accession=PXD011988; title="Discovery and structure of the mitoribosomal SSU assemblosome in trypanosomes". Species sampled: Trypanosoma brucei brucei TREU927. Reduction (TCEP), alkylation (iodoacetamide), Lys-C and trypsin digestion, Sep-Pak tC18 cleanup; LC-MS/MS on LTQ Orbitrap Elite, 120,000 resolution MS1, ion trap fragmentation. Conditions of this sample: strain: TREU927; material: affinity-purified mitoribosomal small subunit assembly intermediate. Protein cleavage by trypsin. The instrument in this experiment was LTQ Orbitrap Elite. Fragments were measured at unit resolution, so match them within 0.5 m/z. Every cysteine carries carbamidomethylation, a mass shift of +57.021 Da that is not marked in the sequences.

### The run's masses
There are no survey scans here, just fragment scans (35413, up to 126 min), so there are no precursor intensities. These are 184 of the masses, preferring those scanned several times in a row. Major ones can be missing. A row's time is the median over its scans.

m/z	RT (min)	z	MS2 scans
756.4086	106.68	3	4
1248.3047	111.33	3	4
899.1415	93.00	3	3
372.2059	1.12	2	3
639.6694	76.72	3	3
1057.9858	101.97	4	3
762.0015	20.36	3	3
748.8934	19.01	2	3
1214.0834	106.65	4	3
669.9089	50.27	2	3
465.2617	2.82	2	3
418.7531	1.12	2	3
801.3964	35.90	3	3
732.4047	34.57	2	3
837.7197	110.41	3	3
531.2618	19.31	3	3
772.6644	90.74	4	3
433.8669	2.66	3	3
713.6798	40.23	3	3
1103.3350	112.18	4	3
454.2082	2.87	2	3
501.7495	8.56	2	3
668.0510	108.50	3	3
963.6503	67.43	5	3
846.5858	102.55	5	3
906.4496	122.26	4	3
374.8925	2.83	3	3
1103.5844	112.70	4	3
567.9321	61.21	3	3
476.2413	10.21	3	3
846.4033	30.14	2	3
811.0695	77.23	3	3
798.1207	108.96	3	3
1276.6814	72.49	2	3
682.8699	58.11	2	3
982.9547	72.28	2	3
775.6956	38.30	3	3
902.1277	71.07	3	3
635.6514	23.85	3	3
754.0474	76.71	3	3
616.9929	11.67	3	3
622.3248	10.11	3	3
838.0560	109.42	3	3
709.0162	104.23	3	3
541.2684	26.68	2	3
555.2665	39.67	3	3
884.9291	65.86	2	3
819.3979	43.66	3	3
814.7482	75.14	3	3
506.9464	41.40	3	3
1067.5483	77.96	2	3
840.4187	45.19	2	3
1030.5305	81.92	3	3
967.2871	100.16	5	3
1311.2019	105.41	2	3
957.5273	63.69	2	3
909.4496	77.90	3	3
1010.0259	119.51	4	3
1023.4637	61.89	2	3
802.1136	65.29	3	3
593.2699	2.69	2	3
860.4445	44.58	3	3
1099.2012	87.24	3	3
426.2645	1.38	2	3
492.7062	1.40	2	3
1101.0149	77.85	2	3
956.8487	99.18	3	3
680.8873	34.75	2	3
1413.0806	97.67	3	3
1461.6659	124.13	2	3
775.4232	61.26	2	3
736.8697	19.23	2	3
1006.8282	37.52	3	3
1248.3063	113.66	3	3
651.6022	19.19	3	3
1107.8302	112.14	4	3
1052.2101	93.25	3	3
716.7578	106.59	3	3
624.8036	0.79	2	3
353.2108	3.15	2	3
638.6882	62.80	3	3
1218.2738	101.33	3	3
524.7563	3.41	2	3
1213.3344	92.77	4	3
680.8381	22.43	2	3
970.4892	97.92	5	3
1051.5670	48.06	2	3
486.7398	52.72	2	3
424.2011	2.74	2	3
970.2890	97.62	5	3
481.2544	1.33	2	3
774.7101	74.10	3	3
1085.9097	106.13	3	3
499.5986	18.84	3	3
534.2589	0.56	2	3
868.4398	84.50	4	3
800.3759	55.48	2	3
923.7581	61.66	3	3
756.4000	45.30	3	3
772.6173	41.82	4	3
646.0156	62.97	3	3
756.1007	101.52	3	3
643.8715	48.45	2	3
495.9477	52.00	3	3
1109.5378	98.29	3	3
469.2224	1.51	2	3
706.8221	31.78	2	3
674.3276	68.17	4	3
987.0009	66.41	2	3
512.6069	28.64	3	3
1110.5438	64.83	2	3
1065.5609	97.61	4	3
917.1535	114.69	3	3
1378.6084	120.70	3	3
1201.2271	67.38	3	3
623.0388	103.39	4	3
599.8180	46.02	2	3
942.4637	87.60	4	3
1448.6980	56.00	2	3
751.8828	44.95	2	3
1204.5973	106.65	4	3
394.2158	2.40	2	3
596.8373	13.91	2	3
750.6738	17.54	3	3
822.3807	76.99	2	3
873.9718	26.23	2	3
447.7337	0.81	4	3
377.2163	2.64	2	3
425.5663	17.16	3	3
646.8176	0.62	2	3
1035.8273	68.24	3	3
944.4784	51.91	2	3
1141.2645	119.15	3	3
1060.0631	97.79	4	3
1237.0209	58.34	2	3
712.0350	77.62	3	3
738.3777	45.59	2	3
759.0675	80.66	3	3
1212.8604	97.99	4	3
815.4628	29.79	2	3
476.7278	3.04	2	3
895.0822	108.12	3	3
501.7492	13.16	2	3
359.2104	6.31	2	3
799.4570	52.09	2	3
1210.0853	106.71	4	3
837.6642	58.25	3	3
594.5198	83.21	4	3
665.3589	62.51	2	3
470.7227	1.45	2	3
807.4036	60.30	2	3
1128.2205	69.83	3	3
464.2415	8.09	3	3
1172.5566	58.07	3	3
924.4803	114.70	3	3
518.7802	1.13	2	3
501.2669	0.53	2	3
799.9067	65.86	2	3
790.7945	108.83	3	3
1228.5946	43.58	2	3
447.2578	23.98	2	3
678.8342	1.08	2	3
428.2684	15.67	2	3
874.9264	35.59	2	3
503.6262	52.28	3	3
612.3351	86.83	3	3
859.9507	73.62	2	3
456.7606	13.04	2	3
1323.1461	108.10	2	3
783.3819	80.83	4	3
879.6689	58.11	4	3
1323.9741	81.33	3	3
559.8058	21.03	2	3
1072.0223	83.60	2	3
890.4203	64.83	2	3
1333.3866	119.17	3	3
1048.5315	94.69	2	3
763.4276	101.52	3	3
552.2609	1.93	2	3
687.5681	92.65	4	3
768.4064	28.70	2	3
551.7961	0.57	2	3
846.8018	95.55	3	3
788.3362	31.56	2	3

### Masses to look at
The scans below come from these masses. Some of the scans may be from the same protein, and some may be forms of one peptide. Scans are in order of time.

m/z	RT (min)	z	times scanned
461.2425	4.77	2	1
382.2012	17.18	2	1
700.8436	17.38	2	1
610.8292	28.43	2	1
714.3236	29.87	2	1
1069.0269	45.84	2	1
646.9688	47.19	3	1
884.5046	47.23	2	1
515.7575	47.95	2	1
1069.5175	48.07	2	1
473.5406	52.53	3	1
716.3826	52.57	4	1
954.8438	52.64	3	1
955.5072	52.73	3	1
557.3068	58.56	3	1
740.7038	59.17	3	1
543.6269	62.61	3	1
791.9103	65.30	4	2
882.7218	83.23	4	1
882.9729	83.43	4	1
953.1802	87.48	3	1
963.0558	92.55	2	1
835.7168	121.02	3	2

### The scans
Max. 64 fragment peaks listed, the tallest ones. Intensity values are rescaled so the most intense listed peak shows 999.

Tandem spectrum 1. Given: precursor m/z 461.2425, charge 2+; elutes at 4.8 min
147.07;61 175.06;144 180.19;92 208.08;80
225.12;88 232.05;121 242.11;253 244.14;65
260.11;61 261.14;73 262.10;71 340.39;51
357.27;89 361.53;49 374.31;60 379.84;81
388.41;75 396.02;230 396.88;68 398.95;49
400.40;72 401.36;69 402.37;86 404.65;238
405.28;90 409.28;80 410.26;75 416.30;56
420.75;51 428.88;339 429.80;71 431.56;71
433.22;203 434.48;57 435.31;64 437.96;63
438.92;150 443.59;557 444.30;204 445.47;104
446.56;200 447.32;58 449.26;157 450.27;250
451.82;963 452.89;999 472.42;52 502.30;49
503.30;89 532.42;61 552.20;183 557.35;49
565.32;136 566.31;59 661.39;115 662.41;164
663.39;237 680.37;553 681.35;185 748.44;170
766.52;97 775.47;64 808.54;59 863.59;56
Top hit: LQDDFRK
Probability correct: 70%
Close rivals: none
Protein: Uncharacterized protein (Tb11.02.3000, Q385N5), if the peptide is right
Marked peaks: y(1) = 147.07, b(2)-NH3 = 225.12, b(2) = 242.11, b(3) = 357.27, y(6)²⁺ = 404.65, y(3)-NH3 = 433.22, y(3) = 450.27, precursor-H2O²⁺ = 451.82, y(4) = 565.32, y(4) isotope = 566.31, y(5)-H2O = 662.41, y(5)-NH3 = 663.39, y(5) = 680.37, y(5) isotope = 681.35, b(6) = 775.47, y(6) = 808.54

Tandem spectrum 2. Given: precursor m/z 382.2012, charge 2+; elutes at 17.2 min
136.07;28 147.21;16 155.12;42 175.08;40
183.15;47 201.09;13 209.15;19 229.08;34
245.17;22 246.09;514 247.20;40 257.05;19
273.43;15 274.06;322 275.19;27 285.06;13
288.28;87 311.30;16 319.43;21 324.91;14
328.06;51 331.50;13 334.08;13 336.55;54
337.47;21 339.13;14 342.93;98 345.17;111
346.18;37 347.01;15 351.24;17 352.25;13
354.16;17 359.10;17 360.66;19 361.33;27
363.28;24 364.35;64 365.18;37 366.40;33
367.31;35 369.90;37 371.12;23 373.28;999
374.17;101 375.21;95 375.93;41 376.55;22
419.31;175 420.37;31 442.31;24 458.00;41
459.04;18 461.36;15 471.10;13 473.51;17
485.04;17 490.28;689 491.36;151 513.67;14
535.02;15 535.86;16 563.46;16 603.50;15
Top hit: unknown

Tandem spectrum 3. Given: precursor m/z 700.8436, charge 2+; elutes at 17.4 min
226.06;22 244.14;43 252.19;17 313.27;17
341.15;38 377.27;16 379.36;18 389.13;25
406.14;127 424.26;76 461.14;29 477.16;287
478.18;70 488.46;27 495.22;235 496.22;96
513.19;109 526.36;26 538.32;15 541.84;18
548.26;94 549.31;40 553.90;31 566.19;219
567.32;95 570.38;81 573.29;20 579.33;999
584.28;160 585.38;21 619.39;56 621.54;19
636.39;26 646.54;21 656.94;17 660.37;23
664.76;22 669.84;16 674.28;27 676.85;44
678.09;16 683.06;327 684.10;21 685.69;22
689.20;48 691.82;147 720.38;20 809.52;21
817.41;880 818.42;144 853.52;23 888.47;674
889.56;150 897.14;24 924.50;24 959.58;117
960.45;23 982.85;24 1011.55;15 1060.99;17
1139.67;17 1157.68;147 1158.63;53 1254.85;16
Top hit: ENPTAAPTASWQK
Probability correct: 99%
Close rivals: none
Protein: Aminotransferase class I/classII large domain-containing protein (Tb10.70.4120, Q38BR5)
Marked peaks: b(2)-H2O = 226.06, b(2) = 244.14, b(3) = 341.15, b(4)-H2O = 424.26, y(3) = 461.14, b(5)-H2O = 495.22, b(5) = 513.19, y(4) = 548.26, y(4) isotope = 549.31, b(6)-H2O = 566.19, b(6)-H2O isotope = 567.32, y(11)-H2O²⁺ = 570.38, y(11)²⁺ = 579.33, b(6) = 584.28, b(6) isotope = 585.38, y(5) = 619.39, y(12)²⁺ = 636.39, precursor-H2O²⁺ = 691.82, y(6) = 720.38, y(7) = 817.41, y(7) isotope = 818.42, b(9) = 853.52, y(8) = 888.47, y(8) isotope = 889.56, y(9) = 959.58, y(9) isotope = 960.45, y(11) = 1157.68, y(11) isotope = 1158.63

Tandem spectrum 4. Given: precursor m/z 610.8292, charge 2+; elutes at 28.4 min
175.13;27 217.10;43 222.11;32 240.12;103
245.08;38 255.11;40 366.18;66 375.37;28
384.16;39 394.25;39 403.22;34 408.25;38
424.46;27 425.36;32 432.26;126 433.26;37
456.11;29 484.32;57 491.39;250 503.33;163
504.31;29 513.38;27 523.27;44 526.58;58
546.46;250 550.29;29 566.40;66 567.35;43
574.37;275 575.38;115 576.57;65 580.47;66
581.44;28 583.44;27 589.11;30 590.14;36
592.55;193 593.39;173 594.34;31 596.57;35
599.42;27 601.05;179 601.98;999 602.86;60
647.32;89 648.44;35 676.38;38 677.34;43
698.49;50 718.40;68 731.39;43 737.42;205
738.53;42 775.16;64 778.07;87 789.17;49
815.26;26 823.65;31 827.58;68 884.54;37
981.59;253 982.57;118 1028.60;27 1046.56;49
Top hit: (-17.03)-QKPFYAAGSLR
Probability correct: 90%
Close rivals: none
Protein: Aminotransferase class I/classII large domain-containing protein (Tb10.70.4120, Q38BR5)
Marked peaks: y(1) = 175.13, b(2)-H2O = 222.11, b(2) = 240.12, y(3) = 375.37, y(4) = 432.26, y(4) isotope = 433.26, b(4) = 484.32, y(9)²⁺ = 491.39, y(5) = 503.33, y(5) isotope = 504.31, y(10)-H2O²⁺ = 546.46, y(6) = 574.37, y(6) isotope = 575.38, precursor-H2O²⁺ = 601.98, b(5) = 647.32, b(5) isotope = 648.44, b(6) = 718.40, y(7) = 737.42, y(7) isotope = 738.53, y(8) = 884.54, y(9) = 981.59, y(9) isotope = 982.57, b(10)-H2O = 1028.60, b(10) = 1046.56

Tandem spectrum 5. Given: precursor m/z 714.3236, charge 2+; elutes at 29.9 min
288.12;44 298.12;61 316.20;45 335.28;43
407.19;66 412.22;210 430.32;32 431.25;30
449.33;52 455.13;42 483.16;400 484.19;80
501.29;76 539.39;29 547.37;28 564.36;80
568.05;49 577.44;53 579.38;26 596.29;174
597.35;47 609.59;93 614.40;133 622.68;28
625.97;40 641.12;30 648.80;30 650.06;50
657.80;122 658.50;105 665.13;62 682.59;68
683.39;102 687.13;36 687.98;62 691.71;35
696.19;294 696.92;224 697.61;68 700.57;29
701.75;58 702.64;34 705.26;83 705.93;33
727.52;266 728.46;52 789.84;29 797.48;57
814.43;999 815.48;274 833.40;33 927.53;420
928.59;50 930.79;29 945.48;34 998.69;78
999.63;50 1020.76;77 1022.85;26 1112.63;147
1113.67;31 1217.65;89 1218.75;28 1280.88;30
Top hit: EWNALSYDNSTK
Probability correct: 99%
Close rivals: none
Protein: Aminotransferase class I/classII large domain-containing protein (Tb10.70.4120, Q38BR5)
Marked peaks: b(2)-H2O = 298.12, b(2) = 316.20, y(3) = 335.28, b(3)-H2O = 412.22, b(3) = 430.32, y(4) = 449.33, b(4)-H2O = 483.16, b(4) = 501.29, y(5)-NH3 = 547.37, y(5) = 564.36, b(5)-H2O = 596.29, b(5) = 614.40, y(11)²⁺ = 650.06, b(6)-H2O = 683.39, precursor-H2O²⁺ = 705.26, y(6) = 727.52, y(6) isotope = 728.46, y(7)-NH3 = 797.48, y(7) = 814.43, y(7) isotope = 815.48, y(8) = 927.53, y(8) isotope = 928.59, y(9) = 998.69, y(9) isotope = 999.63, y(10) = 1112.63, y(10) isotope = 1113.67

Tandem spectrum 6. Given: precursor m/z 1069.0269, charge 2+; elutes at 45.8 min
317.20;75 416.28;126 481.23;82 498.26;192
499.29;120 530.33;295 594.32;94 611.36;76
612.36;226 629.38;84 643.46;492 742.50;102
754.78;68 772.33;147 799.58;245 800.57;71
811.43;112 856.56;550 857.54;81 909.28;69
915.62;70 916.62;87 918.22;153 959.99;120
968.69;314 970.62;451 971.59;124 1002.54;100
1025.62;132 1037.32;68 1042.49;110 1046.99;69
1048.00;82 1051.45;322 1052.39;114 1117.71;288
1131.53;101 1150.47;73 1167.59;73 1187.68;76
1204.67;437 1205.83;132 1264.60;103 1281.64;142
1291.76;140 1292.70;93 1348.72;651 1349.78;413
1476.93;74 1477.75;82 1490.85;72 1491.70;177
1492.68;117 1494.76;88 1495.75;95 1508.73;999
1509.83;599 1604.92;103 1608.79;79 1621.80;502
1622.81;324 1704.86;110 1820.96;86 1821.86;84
Top hit: SNTGGVICGSSFNGGVLNVAAR
Probability correct: 99%
Close rivals: none
Protein: Aminotransferase class I/classII large domain-containing protein (Tb10.70.4120, Q38BR5)
Marked peaks: y(3) = 317.20, y(4) = 416.28, b(6)-H2O = 498.26, y(5) = 530.33, b(7)-H2O = 611.36, b(7)-NH3 = 612.36, b(7) = 629.38, y(6) = 643.46, y(7) = 742.50, y(15)²⁺ = 754.78, b(8)-NH3 = 772.33, y(8) = 799.58, y(8) isotope = 800.57, y(16)²⁺ = 811.43, y(9) = 856.56, y(9) isotope = 857.54, b(10)-H2O = 915.62, y(19)²⁺ = 918.22, y(20)²⁺ = 968.69, y(10) = 970.62, y(10) isotope = 971.59, b(11)-H2O = 1002.54, y(21)²⁺ = 1025.62, y(11) = 1117.71, b(12)-NH3 = 1150.47, b(12) = 1167.59, y(12)-NH3 = 1187.68, y(12) = 1204.67, y(12) isotope = 1205.83, b(13)-NH3 = 1264.60, b(13) = 1281.64, y(13) = 1291.76, y(13) isotope = 1292.70, y(14) = 1348.72, y(14) isotope = 1349.78, b(16)-NH3 = 1477.75, y(15)-H2O = 1490.85, y(15)-NH3 = 1491.70, y(15)-NH3 isotope = 1492.68, b(16) = 1494.76, b(16) isotope = 1495.75, y(15) = 1508.73, y(15) isotope = 1509.83, y(16)-NH3 = 1604.92, y(16) = 1621.80, y(16) isotope = 1622.81, b(18)-NH3 = 1704.86, b(19) = 1820.96, b(19) isotope = 1821.86

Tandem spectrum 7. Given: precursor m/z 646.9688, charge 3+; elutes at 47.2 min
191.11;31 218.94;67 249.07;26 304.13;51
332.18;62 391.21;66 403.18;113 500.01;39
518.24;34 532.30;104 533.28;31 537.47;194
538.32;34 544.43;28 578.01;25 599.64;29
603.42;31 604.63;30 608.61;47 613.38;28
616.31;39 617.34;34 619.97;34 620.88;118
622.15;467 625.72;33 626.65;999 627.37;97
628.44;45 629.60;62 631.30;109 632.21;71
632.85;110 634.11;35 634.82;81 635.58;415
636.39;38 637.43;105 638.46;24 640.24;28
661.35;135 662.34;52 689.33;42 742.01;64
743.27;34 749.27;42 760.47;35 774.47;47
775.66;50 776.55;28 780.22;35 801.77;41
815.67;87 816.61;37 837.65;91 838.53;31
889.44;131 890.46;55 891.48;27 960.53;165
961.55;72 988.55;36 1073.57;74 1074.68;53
Top hit: no confident match

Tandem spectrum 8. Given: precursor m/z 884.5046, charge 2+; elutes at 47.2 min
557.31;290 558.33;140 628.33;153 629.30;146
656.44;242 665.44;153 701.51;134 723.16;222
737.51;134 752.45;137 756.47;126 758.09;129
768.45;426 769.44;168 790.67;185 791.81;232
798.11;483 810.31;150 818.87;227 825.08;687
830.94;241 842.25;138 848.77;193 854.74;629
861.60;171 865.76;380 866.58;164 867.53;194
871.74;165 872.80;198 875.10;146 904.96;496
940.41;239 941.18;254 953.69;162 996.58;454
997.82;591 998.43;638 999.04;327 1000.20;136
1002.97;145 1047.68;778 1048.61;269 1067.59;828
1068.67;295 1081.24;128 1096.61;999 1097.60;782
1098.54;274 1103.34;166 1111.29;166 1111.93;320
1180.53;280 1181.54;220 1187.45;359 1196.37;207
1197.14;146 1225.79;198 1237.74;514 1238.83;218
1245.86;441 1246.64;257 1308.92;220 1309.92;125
Top hit: STTGLAGIAVEPLWKPK
Probability correct: 99%
Close rivals: none
Protein: Uncharacterized protein (Tb10.70.3150, Q38BI7)
Marked peaks: y(4) = 558.33, b(8) = 701.51, y(6) = 768.45, y(6) isotope = 769.44, y(15)²⁺ = 790.67, y(8) = 996.58, y(9) = 1067.59, y(9) isotope = 1068.67, y(11) = 1237.74, y(11) isotope = 1238.83

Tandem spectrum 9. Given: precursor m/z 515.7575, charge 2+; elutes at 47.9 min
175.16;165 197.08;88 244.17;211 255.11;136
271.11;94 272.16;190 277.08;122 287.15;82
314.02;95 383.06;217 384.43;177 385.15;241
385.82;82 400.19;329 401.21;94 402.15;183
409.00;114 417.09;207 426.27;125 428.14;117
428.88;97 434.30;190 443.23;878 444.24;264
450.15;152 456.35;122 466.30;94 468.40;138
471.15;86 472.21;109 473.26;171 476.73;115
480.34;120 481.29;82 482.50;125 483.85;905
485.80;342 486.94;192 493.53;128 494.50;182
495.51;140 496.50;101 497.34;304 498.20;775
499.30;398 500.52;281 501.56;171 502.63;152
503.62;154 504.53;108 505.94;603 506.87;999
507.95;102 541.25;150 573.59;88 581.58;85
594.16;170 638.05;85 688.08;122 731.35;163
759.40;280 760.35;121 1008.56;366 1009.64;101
Top hit: no peptide assigned

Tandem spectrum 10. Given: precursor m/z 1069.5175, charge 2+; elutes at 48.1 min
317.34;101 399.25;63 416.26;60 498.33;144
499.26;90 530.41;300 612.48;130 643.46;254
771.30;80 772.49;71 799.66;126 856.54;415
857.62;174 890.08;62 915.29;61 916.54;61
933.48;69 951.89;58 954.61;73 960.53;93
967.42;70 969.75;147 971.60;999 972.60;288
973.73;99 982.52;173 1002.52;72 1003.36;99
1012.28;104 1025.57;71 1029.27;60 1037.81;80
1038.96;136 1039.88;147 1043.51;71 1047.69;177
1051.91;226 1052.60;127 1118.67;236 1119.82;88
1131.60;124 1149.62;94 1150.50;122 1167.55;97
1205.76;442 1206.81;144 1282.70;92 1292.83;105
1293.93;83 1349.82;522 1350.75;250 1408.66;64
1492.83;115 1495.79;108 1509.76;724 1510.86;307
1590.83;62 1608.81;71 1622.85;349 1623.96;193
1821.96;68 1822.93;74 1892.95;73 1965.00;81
Relative to scan 6, the neutral mass is about 0.98 Da heavier. Shared peaks include that scan's b(12), y(3), y(4), y(5), y(6), y(8) and y(9).
Top hit: SNTGGVICGSSFN(+0.98)GGVLNVAAR
Probability correct: 99%
Close rivals: none
Protein: Aminotransferase class I/classII large domain-containing protein (Tb10.70.4120, Q38BR5)
Marked peaks: y(3) = 317.34, b(5)-H2O = 399.25, y(4) = 416.26, b(6)-H2O = 498.33, y(5) = 530.41, b(7)-NH3 = 612.48, y(6) = 643.46, b(8)-H2O = 771.30, y(8) = 799.66, y(9) = 856.54, y(9) isotope = 857.62, y(18)²⁺ = 890.08, b(10) = 933.48, y(10)-NH3 = 954.61, y(10) = 971.60, y(10) isotope = 972.60, b(11)-H2O = 1002.52, y(11) = 1118.67, y(11) isotope = 1119.82, b(12)-H2O = 1149.62, b(12)-NH3 = 1150.50, b(12) = 1167.55, y(12) = 1205.76, y(12) isotope = 1206.81, b(13) = 1282.70, y(13) = 1292.83, y(13) isotope = 1293.93, y(14) = 1349.82, y(14) isotope = 1350.75, y(15)-NH3 = 1492.83, b(16) = 1495.79, y(15) = 1509.76, y(15) isotope = 1510.86, b(17)-H2O = 1590.83, b(17) = 1608.81, y(16) = 1622.85, y(16) isotope = 1623.96, b(19) = 1821.96, b(19) isotope = 1822.93, b(20) = 1892.95

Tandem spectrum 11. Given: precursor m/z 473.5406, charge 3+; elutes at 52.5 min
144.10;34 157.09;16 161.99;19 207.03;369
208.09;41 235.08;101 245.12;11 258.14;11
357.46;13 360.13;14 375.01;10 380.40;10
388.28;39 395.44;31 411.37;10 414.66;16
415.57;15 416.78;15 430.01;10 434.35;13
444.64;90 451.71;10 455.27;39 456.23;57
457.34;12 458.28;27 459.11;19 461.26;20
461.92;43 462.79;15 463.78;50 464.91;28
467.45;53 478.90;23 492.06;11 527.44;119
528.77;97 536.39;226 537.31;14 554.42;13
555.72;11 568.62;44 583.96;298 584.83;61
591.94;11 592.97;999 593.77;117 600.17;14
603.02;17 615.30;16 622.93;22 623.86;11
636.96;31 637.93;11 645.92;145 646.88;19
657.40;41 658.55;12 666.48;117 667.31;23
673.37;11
Top hit: none found

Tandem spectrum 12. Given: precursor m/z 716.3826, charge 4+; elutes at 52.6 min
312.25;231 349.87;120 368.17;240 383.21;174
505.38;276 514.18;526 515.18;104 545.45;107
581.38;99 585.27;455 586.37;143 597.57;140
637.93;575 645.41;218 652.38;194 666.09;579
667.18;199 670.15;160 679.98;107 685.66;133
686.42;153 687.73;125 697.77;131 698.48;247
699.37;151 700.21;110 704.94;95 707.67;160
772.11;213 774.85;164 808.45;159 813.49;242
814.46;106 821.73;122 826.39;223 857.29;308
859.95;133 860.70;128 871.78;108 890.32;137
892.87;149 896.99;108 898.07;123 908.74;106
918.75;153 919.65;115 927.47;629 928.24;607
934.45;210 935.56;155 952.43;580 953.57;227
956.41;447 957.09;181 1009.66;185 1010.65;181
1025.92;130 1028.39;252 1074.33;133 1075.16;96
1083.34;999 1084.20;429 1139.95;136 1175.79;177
Top hit: DAVTHQGVGSPTGLLVHALPVDLAMAHR
Probability correct: 99%
Close rivals: none
Protein: Aminotransferase class I/classII large domain-containing protein (Tb10.70.4120, Q38BR5)
Marked peaks: y(2) = 312.25, y(6)²⁺ = 349.87, y(3) = 383.21, y(9)²⁺ = 505.38, y(4) = 514.18, y(4) isotope = 515.18, y(5) = 585.27, y(5) isotope = 586.37, y(11)²⁺ = 597.57, y(18)³⁺ = 637.93, b(6) = 652.38, y(12)²⁺ = 666.09, y(6) = 698.48, y(14)²⁺ = 772.11, b(8) = 808.45, y(7) = 813.49, y(7) isotope = 814.46, y(16)²⁺ = 857.29, b(19)-H2O²⁺ = 918.75, b(19)²⁺ = 927.47, b(10)-H2O = 934.45, b(10)-H2O isotope = 935.56, b(10) = 952.43, b(10) isotope = 953.57, y(18)²⁺ = 956.41, y(9) = 1009.66, b(21)²⁺ = 1025.92, y(20)²⁺ = 1028.39, b(22)²⁺ = 1083.34, b(23)²⁺ = 1139.95

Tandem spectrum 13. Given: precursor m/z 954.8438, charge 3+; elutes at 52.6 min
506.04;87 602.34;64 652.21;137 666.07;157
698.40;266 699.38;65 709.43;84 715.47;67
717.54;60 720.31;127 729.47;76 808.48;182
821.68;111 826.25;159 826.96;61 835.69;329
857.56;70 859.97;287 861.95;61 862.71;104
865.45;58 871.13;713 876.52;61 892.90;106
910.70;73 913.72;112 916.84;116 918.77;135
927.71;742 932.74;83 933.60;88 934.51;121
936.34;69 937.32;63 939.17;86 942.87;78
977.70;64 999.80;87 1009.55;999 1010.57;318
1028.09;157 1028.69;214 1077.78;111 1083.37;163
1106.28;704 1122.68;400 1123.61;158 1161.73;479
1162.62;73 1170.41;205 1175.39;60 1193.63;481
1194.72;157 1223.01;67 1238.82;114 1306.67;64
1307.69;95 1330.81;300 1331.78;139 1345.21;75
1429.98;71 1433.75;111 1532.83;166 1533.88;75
The same neutral mass as scan 12, in a different charge state and at about the same time. The peaks in common include that scan's b(8), b(19)²⁺, b(22)²⁺, y(6), y(9), y(12)²⁺ and y(20)²⁺.
Top hit: DAVTHQGVGSPTGLLVHALPVDLAMAHR
Probability correct: 90%
Close rivals: none
Protein: Aminotransferase class I/classII large domain-containing protein (Tb10.70.4120, Q38BR5)
Marked peaks: y(12)²⁺ = 666.07, y(6) = 698.40, y(6) isotope = 699.38, b(7) = 709.43, y(13)²⁺ = 715.47, b(15)²⁺ = 717.54, b(8) = 808.48, y(24)³⁺ or b(17)-H2O²⁺ = 826.25, b(17)²⁺ = 835.69, y(25)³⁺ = 859.97, b(18)-H2O²⁺ = 861.95, b(9) = 865.45, b(18)²⁺ = 871.13, y(26)³⁺ = 892.90, y(27)³⁺ = 916.84, b(19)²⁺ = 927.71, b(10)-H2O = 934.51, y(19)²⁺ = 999.80, y(9) = 1009.55, y(9) isotope = 1010.57, y(20)²⁺ = 1028.09, y(21)²⁺ = 1077.78, b(22)²⁺ = 1083.37, y(22)²⁺ = 1106.28, y(10) = 1122.68, y(10) isotope = 1123.61, y(23)²⁺ = 1170.41, b(24)²⁺ = 1175.39, y(11) = 1193.63, y(11) isotope = 1194.72, y(24)²⁺ = 1238.82, y(12) = 1330.81, y(12) isotope = 1331.78, y(13) = 1429.98, b(15) = 1433.75, b(16) = 1532.83, b(16) isotope = 1533.88

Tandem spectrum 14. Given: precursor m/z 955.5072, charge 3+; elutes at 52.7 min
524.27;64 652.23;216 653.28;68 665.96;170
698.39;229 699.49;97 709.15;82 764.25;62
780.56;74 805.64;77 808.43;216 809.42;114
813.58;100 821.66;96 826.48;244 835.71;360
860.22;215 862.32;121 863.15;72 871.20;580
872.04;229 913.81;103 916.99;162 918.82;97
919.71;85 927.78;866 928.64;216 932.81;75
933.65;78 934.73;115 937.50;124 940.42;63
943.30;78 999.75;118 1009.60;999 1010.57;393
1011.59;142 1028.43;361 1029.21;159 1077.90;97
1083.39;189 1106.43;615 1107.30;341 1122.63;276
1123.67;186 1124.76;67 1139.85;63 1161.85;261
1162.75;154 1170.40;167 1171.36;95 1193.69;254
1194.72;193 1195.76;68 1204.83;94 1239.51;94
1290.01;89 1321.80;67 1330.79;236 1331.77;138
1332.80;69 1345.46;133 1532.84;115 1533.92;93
Top hit: DAVTHQGVGSPTGLLVHALPVDLAMAHR picked at isotope +2
Probability correct: 85%
Close rivals: none
Protein: Aminotransferase class I/classII large domain-containing protein (Tb10.70.4120, Q38BR5)
Marked peaks: b(5) = 524.27, y(12)²⁺ = 665.96, y(6) = 698.39, y(6) isotope = 699.49, b(8) = 808.43, b(8) isotope = 809.42, y(7) = 813.58, b(17)-H2O²⁺ or y(24)³⁺ = 826.48, b(17)²⁺ = 835.71, b(18)²⁺ = 871.20, b(19)²⁺ = 927.78, y(19)²⁺ = 999.75, y(9) = 1009.60, y(9) isotope = 1010.57, y(20)²⁺ = 1028.43, y(21)²⁺ = 1077.90, b(22)²⁺ = 1083.39, y(22)²⁺ = 1106.43, y(10) = 1122.63, y(10) isotope = 1123.67, b(23)²⁺ = 1139.85, y(23)²⁺ = 1170.40, y(11) = 1193.69, y(11) isotope = 1194.72, y(12) = 1330.79, y(12) isotope = 1331.77, b(16) = 1532.84, b(16) isotope = 1533.92

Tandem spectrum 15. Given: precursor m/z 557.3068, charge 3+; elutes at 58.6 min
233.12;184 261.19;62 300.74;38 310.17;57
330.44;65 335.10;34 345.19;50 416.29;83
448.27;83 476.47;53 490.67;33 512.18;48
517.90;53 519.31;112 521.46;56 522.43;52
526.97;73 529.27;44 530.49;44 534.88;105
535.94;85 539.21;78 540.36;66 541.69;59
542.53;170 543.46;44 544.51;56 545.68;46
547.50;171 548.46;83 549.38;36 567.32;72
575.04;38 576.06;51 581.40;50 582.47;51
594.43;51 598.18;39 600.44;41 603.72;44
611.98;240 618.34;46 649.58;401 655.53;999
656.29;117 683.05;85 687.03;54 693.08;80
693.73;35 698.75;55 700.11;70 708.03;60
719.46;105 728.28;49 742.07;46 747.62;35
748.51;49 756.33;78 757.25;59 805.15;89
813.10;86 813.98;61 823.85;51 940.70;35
Top hit: RPNLLEEVTVALCR
Probability correct: 98%
Close rivals: none
Protein: Uncharacterized protein (Tb11.02.3000, Q385N5)
Marked peaks: y(2) = 335.10, y(3) = 448.27, y(4) = 519.31, b(5) = 594.43, b(11)²⁺ = 611.98, y(5) = 618.34, y(6) = 719.46

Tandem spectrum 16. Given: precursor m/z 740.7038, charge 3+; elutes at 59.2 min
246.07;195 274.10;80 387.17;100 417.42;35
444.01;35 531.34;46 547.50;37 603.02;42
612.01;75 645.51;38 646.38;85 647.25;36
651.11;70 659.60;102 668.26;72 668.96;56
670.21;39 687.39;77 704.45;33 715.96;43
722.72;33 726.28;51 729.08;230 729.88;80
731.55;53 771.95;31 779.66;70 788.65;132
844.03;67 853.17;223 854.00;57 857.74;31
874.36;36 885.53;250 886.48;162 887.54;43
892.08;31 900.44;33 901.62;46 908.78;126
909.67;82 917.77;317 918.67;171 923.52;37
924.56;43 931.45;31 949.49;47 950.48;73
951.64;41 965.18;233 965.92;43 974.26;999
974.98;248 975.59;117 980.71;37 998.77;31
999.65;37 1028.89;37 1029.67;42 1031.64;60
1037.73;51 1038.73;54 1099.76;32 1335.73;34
Top hit: CLLEEAMHHTLPQWVLDK
Probability correct: 99%
Close rivals: none
Protein: Aminotransferase class I/classII large domain-containing protein (Tb10.70.4120, Q38BR5)
Marked peaks: a(2) = 246.07, b(2) = 274.10, b(3) = 387.17, b(11)-H2O²⁺ = 659.60, b(11)²⁺ = 668.26, y(13)²⁺ or y(6) = 788.65, y(14)²⁺ = 853.17, y(7) = 885.53, y(7) isotope = 886.48, y(15)-H2O²⁺ or y(15)-NH3²⁺ = 908.78, y(15)²⁺ = 917.77, b(15)²⁺ = 923.52, y(16)-H2O²⁺ = 965.18, y(16)²⁺ = 974.26, y(8) = 998.77, b(17)²⁺ = 1037.73, y(9) = 1099.76, b(11) = 1335.73

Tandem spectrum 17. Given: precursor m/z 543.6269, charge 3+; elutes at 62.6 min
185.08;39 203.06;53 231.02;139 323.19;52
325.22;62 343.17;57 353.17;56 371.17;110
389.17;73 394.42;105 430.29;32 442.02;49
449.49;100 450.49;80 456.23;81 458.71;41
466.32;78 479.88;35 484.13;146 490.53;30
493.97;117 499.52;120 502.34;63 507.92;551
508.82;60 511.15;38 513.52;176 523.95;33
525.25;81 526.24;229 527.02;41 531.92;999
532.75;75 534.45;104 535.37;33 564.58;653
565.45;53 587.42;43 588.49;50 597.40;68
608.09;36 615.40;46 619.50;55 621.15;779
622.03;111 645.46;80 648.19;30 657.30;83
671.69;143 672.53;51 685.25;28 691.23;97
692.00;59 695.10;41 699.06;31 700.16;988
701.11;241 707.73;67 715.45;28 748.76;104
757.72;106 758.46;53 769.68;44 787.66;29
Top hit: none found

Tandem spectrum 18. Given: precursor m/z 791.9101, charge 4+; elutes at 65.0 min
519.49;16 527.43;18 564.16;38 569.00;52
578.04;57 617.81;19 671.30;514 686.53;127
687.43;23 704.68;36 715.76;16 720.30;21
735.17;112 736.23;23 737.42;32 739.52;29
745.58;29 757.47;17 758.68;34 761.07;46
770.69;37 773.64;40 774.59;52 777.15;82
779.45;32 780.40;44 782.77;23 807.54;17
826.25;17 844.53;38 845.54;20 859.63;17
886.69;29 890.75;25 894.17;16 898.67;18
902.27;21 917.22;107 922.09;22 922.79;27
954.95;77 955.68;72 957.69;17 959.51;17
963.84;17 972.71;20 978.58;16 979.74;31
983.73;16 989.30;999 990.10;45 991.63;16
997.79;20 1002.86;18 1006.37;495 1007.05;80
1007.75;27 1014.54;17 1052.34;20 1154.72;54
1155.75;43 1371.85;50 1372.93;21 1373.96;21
Top hit: TVTDGDRVPNVPAAQQMEQLAFLAHAAVSK
Probability correct: 99%
Close rivals: none
Protein: Aminotransferase class I/classII large domain-containing protein (Tb10.70.4120, Q38BR5)
Marked peaks: y(19)³⁺ = 671.30, y(8)-NH3 = 779.45, b(8) = 844.53, b(8) isotope = 845.54, y(16)²⁺ = 886.69, y(26)³⁺ = 917.22, y(17)²⁺ = 922.09, b(18)²⁺ = 955.68, y(28)³⁺ = 989.30, y(19)²⁺ = 1006.37, b(29)³⁺ = 1007.05, b(11) = 1154.72, b(11) isotope = 1155.75

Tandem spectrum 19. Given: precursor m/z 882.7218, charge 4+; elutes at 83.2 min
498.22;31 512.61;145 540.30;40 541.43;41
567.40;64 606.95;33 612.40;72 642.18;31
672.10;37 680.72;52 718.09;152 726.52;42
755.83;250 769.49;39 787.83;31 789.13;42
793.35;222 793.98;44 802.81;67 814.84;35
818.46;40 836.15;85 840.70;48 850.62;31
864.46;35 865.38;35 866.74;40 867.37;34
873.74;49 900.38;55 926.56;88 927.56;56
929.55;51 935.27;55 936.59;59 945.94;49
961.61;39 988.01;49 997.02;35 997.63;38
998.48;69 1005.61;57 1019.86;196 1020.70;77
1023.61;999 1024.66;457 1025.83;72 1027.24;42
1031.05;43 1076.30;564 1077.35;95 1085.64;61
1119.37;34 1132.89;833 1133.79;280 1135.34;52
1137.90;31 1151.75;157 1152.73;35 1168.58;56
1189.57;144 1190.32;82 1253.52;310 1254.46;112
Top hit: SLDAQRFEYLPEVHIPAALLLQPSLWTYTR
Probability correct: 90%
Close rivals: none
Protein: Aminotransferase class I/classII large domain-containing protein (Tb10.70.4120, Q38BR5)
Marked peaks: y(8)²⁺ = 512.61, y(4) = 540.30, b(19)³⁺ = 718.09, y(5) = 726.52, b(20)³⁺ = 755.83, b(21)³⁺ = 793.35, b(7) = 818.46, b(22)³⁺ = 836.15, y(7) = 926.56, y(7) isotope = 927.56, b(18)²⁺ = 1019.86, y(8) = 1023.61, y(8) isotope = 1024.66, b(19)²⁺ = 1076.30, b(20)²⁺ = 1132.89, y(9) = 1151.75, y(9) isotope = 1152.73, b(21)²⁺ = 1189.57, b(22)²⁺ = 1253.52

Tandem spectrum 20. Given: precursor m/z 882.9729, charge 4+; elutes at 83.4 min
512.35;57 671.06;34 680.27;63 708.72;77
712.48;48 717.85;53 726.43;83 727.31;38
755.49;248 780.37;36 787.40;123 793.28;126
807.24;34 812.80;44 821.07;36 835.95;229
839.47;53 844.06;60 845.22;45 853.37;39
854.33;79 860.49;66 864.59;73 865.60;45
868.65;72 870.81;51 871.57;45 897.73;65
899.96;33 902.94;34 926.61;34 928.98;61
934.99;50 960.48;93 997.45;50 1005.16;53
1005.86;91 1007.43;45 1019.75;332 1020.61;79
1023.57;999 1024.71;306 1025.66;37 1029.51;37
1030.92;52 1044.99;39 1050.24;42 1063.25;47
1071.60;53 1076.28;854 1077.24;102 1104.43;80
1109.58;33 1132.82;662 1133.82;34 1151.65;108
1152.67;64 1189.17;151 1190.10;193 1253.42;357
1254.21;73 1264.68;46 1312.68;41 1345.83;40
Top hit: SLDAQRFEYLPEVHIPAALLLQPSLWTYTR picked at isotope +1
Probability correct: 98%
Close rivals: none
Protein: Aminotransferase class I/classII large domain-containing protein (Tb10.70.4120, Q38BR5)
Marked peaks: y(5) = 726.43, y(5) isotope = 727.31, b(20)³⁺ = 755.49, b(21)³⁺ = 793.28, b(22)³⁺ = 835.95, y(6) = 839.47, b(15)²⁺ = 899.96, y(7) = 926.61, b(18)²⁺ = 1019.75, y(8) = 1023.57, y(8) isotope = 1024.71, b(19)²⁺ = 1076.28, b(20)²⁺ = 1132.82, y(9) = 1151.65, y(9) isotope = 1152.67, b(21)²⁺ = 1189.17, b(22)²⁺ = 1253.42, y(10) = 1264.68

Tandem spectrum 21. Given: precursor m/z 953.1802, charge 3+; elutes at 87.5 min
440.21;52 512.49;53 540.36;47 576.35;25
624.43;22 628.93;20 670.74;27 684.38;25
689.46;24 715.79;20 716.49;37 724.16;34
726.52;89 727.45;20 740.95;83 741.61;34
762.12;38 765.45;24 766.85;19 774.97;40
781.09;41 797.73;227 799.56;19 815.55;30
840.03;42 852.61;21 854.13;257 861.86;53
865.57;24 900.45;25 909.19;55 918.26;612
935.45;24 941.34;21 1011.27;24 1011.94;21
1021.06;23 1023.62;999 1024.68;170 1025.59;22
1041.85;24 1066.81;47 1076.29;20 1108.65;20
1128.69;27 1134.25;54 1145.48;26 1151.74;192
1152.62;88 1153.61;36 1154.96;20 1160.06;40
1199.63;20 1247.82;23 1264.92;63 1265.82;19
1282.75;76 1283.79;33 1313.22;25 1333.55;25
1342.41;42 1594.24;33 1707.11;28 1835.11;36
Against scan 19, the neutral mass is about 670.34 Da lighter. Shared peaks include that scan's y(4), y(5), y(8), y(8)²⁺ and y(9). Shifted by that mass, divided by the ion's charge: scan 19's b(18)²⁺ to 684.38 (b(12)²⁺ here), b(19)²⁺ to 740.95 (b(13)²⁺ here), b(20)²⁺ to 797.73 (b(14)²⁺ here), b(21)²⁺ to 854.13 (b(15)²⁺ here), b(22)²⁺ to 918.26 (b(16)²⁺ here).
Top hit: FEYLPEVHIPAALLLQPSLWTYTR
Probability correct: 99%
Close rivals: none
Protein: Aminotransferase class I/classII large domain-containing protein (Tb10.70.4120, Q38BR5)
Marked peaks: b(3) = 440.21, y(8)²⁺ = 512.49, y(4) = 540.36, b(12)²⁺ = 684.38, y(11)²⁺ = 689.46, y(5) = 726.52, y(5) isotope = 727.45, b(13)²⁺ = 740.95, b(14)²⁺ = 797.73, b(15)²⁺ = 854.13, y(15)²⁺ = 865.57, b(16)²⁺ = 918.26, y(8) = 1023.62, y(8) isotope = 1024.68, b(19)²⁺ = 1066.81, b(9) = 1128.69, y(9) = 1151.74, y(9) isotope = 1152.62, y(10)-NH3 = 1247.82, y(10) = 1264.92, y(10) isotope = 1265.82, b(23)²⁺ = 1342.41, b(15) = 1707.11, b(16) = 1835.11

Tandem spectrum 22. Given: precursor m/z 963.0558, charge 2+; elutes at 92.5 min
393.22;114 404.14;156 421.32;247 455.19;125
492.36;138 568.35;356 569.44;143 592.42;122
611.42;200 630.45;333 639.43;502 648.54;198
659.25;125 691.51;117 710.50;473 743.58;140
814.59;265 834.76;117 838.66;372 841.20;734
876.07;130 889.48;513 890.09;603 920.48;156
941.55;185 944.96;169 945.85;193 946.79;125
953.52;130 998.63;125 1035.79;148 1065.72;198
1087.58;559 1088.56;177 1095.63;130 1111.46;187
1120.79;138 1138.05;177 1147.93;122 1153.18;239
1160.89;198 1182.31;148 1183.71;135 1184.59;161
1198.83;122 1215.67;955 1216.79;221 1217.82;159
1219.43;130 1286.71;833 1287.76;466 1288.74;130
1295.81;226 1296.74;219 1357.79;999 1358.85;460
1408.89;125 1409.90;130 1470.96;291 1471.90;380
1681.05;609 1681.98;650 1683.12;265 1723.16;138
Top hit: FPPLLAAQCIAILLEAGK
Probability correct: 90%
Close rivals: none
Protein: Uncharacterized protein (Tb11.02.3000, Q385N5)
Marked peaks: y(4) = 404.14, b(4) = 455.19, b(5) = 568.35, b(5) isotope = 569.44, a(6) = 611.42, y(6) = 630.45, b(6) = 639.43, b(7) = 710.50, y(7) = 743.58, y(8) = 814.59, b(8) = 838.66, y(16)²⁺ = 841.20, y(17)²⁺ = 889.48, b(9) = 998.63, y(10) = 1087.58, y(10) isotope = 1088.56, y(11) = 1215.67, y(11) isotope = 1216.79, y(12) = 1286.71, y(12) isotope = 1287.76, b(12) = 1295.81, b(12) isotope = 1296.74, y(13) = 1357.79, y(13) isotope = 1358.85, b(13) = 1408.89, b(13) isotope = 1409.90, y(14) = 1470.96, y(16) = 1681.05, y(16) isotope = 1681.98

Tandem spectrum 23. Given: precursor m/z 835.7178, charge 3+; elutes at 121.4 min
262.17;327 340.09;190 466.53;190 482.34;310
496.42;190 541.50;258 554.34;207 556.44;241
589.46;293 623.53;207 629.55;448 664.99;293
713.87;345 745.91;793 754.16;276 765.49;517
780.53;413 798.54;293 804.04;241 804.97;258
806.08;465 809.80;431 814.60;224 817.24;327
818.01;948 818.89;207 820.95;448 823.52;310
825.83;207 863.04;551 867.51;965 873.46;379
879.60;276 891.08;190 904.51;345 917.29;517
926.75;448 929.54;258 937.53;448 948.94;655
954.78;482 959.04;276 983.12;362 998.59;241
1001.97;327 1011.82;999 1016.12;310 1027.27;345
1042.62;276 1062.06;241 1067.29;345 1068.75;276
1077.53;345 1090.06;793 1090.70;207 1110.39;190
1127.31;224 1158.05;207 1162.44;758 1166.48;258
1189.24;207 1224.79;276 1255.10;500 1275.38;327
Top hit: no peptide assigned

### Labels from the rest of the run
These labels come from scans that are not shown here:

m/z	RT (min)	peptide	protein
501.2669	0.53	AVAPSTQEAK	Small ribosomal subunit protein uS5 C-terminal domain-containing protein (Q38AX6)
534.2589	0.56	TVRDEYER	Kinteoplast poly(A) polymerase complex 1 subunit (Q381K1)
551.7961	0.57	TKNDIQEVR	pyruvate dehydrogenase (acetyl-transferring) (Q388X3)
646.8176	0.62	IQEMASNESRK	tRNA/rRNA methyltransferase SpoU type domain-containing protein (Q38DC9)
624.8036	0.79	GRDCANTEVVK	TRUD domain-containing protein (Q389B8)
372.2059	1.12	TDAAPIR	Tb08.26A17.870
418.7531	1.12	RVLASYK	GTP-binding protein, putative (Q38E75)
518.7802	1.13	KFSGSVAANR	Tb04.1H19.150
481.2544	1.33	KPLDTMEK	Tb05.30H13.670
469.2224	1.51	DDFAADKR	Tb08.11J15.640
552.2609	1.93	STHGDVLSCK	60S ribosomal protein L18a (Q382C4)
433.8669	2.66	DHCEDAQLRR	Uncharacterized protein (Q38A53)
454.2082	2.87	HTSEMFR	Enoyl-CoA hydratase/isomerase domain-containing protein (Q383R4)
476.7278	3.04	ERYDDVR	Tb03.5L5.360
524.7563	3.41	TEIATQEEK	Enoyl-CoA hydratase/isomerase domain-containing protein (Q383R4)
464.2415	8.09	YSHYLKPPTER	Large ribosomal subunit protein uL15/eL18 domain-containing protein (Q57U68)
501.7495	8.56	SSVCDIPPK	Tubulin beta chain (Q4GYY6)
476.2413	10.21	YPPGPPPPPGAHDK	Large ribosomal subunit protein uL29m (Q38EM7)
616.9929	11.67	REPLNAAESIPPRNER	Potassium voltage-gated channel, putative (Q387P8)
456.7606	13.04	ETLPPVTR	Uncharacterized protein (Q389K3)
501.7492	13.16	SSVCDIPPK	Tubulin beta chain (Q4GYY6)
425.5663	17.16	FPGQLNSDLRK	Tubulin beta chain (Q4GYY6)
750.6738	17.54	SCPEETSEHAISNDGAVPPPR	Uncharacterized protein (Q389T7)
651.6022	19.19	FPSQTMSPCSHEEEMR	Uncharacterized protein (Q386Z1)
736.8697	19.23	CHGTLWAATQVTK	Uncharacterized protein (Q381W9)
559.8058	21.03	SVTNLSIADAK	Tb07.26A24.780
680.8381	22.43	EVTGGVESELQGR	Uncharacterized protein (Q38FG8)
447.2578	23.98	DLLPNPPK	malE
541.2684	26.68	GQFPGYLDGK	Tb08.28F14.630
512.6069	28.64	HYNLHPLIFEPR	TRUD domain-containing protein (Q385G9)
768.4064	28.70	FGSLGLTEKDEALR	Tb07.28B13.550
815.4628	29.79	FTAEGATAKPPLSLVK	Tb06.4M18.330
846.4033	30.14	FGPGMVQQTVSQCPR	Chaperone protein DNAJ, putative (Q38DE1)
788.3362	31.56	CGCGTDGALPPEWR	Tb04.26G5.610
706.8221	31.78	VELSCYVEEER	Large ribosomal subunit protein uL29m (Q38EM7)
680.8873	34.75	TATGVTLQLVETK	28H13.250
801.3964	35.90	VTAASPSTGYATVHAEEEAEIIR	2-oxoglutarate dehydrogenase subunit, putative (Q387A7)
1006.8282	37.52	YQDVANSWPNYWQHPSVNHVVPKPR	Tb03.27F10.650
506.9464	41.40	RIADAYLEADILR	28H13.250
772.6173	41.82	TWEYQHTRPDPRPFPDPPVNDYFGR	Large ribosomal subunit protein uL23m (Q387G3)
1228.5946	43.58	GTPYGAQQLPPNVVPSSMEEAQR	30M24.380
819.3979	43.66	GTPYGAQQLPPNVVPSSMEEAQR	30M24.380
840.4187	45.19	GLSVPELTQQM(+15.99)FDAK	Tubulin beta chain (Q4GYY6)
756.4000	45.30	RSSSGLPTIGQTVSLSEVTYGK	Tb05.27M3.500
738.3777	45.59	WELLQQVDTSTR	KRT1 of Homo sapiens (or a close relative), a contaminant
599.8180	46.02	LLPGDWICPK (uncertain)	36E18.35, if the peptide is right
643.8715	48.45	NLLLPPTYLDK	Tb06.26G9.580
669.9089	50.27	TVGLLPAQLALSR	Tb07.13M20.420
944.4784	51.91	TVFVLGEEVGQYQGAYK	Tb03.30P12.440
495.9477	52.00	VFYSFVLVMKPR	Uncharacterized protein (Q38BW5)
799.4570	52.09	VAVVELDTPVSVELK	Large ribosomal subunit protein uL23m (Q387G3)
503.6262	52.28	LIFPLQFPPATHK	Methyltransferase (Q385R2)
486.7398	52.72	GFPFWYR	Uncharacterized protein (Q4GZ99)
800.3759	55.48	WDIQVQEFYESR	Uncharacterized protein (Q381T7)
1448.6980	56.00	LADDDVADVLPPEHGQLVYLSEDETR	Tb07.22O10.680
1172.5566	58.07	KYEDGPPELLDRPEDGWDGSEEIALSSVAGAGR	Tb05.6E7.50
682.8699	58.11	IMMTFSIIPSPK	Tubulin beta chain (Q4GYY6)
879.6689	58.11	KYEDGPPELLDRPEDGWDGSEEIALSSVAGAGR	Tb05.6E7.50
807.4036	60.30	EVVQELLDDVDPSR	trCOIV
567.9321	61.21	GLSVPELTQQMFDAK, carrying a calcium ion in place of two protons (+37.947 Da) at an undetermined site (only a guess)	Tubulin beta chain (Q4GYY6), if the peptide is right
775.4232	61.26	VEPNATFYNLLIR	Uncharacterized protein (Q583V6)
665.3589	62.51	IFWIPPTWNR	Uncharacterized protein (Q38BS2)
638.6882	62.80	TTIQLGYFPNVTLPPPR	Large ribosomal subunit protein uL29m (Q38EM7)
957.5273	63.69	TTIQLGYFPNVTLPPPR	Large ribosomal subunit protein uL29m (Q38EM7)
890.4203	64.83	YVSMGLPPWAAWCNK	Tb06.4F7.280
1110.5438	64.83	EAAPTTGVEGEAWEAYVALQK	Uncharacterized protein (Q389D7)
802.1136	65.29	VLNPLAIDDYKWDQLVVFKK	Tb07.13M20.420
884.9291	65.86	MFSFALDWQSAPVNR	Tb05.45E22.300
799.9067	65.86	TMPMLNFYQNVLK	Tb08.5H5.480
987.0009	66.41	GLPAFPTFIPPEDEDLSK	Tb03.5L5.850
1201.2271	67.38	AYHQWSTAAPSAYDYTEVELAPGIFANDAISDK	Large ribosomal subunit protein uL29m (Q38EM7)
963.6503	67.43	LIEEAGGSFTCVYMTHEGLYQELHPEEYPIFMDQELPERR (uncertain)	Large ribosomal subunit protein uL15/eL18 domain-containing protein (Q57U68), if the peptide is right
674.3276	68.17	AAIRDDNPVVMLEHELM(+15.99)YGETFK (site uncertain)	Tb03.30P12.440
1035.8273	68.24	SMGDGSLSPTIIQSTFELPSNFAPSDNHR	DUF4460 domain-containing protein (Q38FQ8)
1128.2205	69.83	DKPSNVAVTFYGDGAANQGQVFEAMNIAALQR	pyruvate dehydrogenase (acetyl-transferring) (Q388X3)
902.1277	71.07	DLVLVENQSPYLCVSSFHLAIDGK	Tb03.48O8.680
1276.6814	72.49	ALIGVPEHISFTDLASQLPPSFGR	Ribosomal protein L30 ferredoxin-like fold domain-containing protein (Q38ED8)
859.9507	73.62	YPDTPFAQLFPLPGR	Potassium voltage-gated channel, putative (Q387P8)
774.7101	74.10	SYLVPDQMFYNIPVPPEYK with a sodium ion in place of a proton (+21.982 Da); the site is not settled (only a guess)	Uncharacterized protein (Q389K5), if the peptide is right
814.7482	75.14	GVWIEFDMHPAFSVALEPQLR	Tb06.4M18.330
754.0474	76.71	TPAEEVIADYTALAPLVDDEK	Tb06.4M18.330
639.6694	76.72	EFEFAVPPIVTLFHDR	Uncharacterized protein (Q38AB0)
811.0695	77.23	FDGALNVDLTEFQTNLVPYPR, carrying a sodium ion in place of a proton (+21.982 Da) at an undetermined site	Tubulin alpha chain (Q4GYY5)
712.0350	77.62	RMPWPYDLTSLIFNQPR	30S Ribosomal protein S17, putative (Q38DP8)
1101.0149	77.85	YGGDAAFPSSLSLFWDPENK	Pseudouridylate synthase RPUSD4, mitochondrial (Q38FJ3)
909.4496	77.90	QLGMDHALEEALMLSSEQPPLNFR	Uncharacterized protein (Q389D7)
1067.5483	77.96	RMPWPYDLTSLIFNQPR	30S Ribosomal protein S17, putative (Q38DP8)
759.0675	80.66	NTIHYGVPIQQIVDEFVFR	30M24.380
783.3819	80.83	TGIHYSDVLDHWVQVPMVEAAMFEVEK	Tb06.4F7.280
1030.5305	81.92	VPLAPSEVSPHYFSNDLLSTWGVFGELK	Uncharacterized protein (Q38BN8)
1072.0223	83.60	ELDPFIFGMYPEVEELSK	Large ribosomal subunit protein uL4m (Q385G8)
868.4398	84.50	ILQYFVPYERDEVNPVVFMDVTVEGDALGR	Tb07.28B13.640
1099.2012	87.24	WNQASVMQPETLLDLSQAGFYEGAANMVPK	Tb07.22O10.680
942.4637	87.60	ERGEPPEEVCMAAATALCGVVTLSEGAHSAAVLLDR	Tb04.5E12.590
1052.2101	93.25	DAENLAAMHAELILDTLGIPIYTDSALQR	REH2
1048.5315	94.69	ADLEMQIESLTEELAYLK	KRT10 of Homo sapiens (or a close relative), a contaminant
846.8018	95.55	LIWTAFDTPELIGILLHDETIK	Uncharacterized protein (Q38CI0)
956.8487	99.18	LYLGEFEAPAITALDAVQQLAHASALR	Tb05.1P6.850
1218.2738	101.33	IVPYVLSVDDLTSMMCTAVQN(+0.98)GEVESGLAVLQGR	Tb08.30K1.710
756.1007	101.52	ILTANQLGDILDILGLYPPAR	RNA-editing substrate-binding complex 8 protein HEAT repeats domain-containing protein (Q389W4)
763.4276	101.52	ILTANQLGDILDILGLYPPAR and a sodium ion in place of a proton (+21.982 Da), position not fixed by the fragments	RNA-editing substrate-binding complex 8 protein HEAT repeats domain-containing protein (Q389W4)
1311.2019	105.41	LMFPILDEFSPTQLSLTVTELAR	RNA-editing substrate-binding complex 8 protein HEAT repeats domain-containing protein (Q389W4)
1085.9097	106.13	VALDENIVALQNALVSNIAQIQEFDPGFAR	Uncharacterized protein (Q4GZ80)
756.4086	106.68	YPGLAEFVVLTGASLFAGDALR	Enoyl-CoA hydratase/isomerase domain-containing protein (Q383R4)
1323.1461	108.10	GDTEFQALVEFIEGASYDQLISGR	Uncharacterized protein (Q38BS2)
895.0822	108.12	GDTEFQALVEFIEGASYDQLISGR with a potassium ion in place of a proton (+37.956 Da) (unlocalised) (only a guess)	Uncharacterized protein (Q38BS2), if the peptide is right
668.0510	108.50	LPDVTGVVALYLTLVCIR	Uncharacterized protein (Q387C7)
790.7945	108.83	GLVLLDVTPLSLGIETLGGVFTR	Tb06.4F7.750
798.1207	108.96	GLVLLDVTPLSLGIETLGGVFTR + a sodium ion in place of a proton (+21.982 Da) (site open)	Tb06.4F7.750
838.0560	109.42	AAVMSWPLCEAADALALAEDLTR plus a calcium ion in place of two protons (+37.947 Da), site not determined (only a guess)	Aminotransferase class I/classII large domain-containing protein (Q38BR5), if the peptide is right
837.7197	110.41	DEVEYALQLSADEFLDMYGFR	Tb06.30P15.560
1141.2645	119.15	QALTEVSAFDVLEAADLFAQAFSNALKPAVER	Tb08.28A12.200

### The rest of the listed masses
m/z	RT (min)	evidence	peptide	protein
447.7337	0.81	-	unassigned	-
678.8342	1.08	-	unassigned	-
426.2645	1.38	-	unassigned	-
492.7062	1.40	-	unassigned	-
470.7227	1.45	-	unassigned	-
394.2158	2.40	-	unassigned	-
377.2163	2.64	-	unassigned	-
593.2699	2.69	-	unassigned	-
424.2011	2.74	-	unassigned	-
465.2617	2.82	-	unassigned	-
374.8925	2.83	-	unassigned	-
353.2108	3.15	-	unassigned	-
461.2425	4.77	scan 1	LQDDFRK (uncertain)	Uncharacterized protein (Q385N5), if the peptide is right
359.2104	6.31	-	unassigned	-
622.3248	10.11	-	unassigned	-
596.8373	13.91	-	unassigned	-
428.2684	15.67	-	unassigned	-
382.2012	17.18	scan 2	unassigned	-
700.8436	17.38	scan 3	ENPTAAPTASWQK	Aminotransferase class I/classII large domain-containing protein (Q38BR5)
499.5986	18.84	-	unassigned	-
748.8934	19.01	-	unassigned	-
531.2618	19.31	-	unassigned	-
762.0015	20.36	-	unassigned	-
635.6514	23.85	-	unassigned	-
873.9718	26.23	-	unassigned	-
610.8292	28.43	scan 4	(-17.03)-QKPFYAAGSLR	Aminotransferase class I/classII large domain-containing protein (Q38BR5)
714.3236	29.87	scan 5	EWNALSYDNSTK	Aminotransferase class I/classII large domain-containing protein (Q38BR5)
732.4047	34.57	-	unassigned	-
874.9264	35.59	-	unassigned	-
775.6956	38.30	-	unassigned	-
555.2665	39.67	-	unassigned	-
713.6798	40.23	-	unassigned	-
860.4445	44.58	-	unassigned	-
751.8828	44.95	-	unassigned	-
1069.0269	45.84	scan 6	SNTGGVICGSSFNGGVLNVAAR	Aminotransferase class I/classII large domain-containing protein (Q38BR5)
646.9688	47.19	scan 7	unassigned	-
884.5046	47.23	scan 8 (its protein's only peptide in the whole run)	STTGLAGIAVEPLWKPK	Uncharacterized protein (Q38BI7) (rests on one peptide)
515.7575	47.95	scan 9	unassigned	-
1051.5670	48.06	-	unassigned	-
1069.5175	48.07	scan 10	SNTGGVICGSSFN(+0.98)GGVLNVAAR	Aminotransferase class I/classII large domain-containing protein (Q38BR5)
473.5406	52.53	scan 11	unassigned	-
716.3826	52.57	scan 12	DAVTHQGVGSPTGLLVHALPVDLAMAHR	Aminotransferase class I/classII large domain-containing protein (Q38BR5)
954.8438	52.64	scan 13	DAVTHQGVGSPTGLLVHALPVDLAMAHR	Aminotransferase class I/classII large domain-containing protein (Q38BR5)
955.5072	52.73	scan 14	DAVTHQGVGSPTGLLVHALPVDLAMAHR picked at isotope +2	Aminotransferase class I/classII large domain-containing protein (Q38BR5)
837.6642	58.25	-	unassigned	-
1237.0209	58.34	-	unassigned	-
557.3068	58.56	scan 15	RPNLLEEVTVALCR	Uncharacterized protein (Q385N5)
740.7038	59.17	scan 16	CLLEEAMHHTLPQWVLDK	Aminotransferase class I/classII large domain-containing protein (Q38BR5)
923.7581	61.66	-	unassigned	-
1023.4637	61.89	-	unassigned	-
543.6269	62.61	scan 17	unassigned	-
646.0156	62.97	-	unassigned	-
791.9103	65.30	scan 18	TVTDGDRVPNVPAAQQMEQLAFLAHAAVSK	Aminotransferase class I/classII large domain-containing protein (Q38BR5)
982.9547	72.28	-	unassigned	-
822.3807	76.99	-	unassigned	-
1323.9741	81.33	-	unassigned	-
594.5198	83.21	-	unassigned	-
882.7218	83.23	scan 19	SLDAQRFEYLPEVHIPAALLLQPSLWTYTR	Aminotransferase class I/classII large domain-containing protein (Q38BR5)
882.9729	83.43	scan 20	SLDAQRFEYLPEVHIPAALLLQPSLWTYTR picked at isotope +1	Aminotransferase class I/classII large domain-containing protein (Q38BR5)
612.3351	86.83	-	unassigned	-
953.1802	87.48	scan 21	FEYLPEVHIPAALLLQPSLWTYTR	Aminotransferase class I/classII large domain-containing protein (Q38BR5)
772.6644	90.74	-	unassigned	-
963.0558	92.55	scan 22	FPPLLAAQCIAILLEAGK	Uncharacterized protein (Q385N5)
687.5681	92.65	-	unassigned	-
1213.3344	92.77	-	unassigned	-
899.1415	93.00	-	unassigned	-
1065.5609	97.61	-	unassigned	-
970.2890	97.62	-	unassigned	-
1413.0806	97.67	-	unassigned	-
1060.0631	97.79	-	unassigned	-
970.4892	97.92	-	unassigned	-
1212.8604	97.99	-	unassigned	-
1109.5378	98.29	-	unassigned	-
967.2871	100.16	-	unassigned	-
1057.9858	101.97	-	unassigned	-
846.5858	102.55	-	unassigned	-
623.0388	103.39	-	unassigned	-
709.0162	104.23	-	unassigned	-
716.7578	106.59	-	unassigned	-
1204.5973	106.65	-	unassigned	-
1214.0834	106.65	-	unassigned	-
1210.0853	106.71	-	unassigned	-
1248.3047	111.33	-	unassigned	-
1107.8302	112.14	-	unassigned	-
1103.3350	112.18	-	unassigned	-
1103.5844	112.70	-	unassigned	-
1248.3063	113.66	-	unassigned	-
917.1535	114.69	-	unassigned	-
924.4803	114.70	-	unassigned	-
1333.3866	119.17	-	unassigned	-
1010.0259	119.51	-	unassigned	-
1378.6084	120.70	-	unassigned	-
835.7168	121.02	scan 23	unassigned	-
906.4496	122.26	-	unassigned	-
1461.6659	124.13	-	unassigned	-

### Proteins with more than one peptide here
- Scans 3, 4, 5, 6, 10, 12, 13, 14, 16, 18, 19, 20 and 21: 9 peptides of Aminotransferase class I/classII large domain-containing protein (Tb10.70.4120, Q38BR5). These scans cover residues 239-268, 317-344, 379-418, 469-498, 508-518, 528-540 and 543-554 of its 556 residues.
- Scans 15 and 22: 2 peptides of Uncharacterized protein (Tb11.02.3000, Q385N5). These scans cover residues 96-113 and 494-507 of its 770 residues. Scan 1 may belong here too.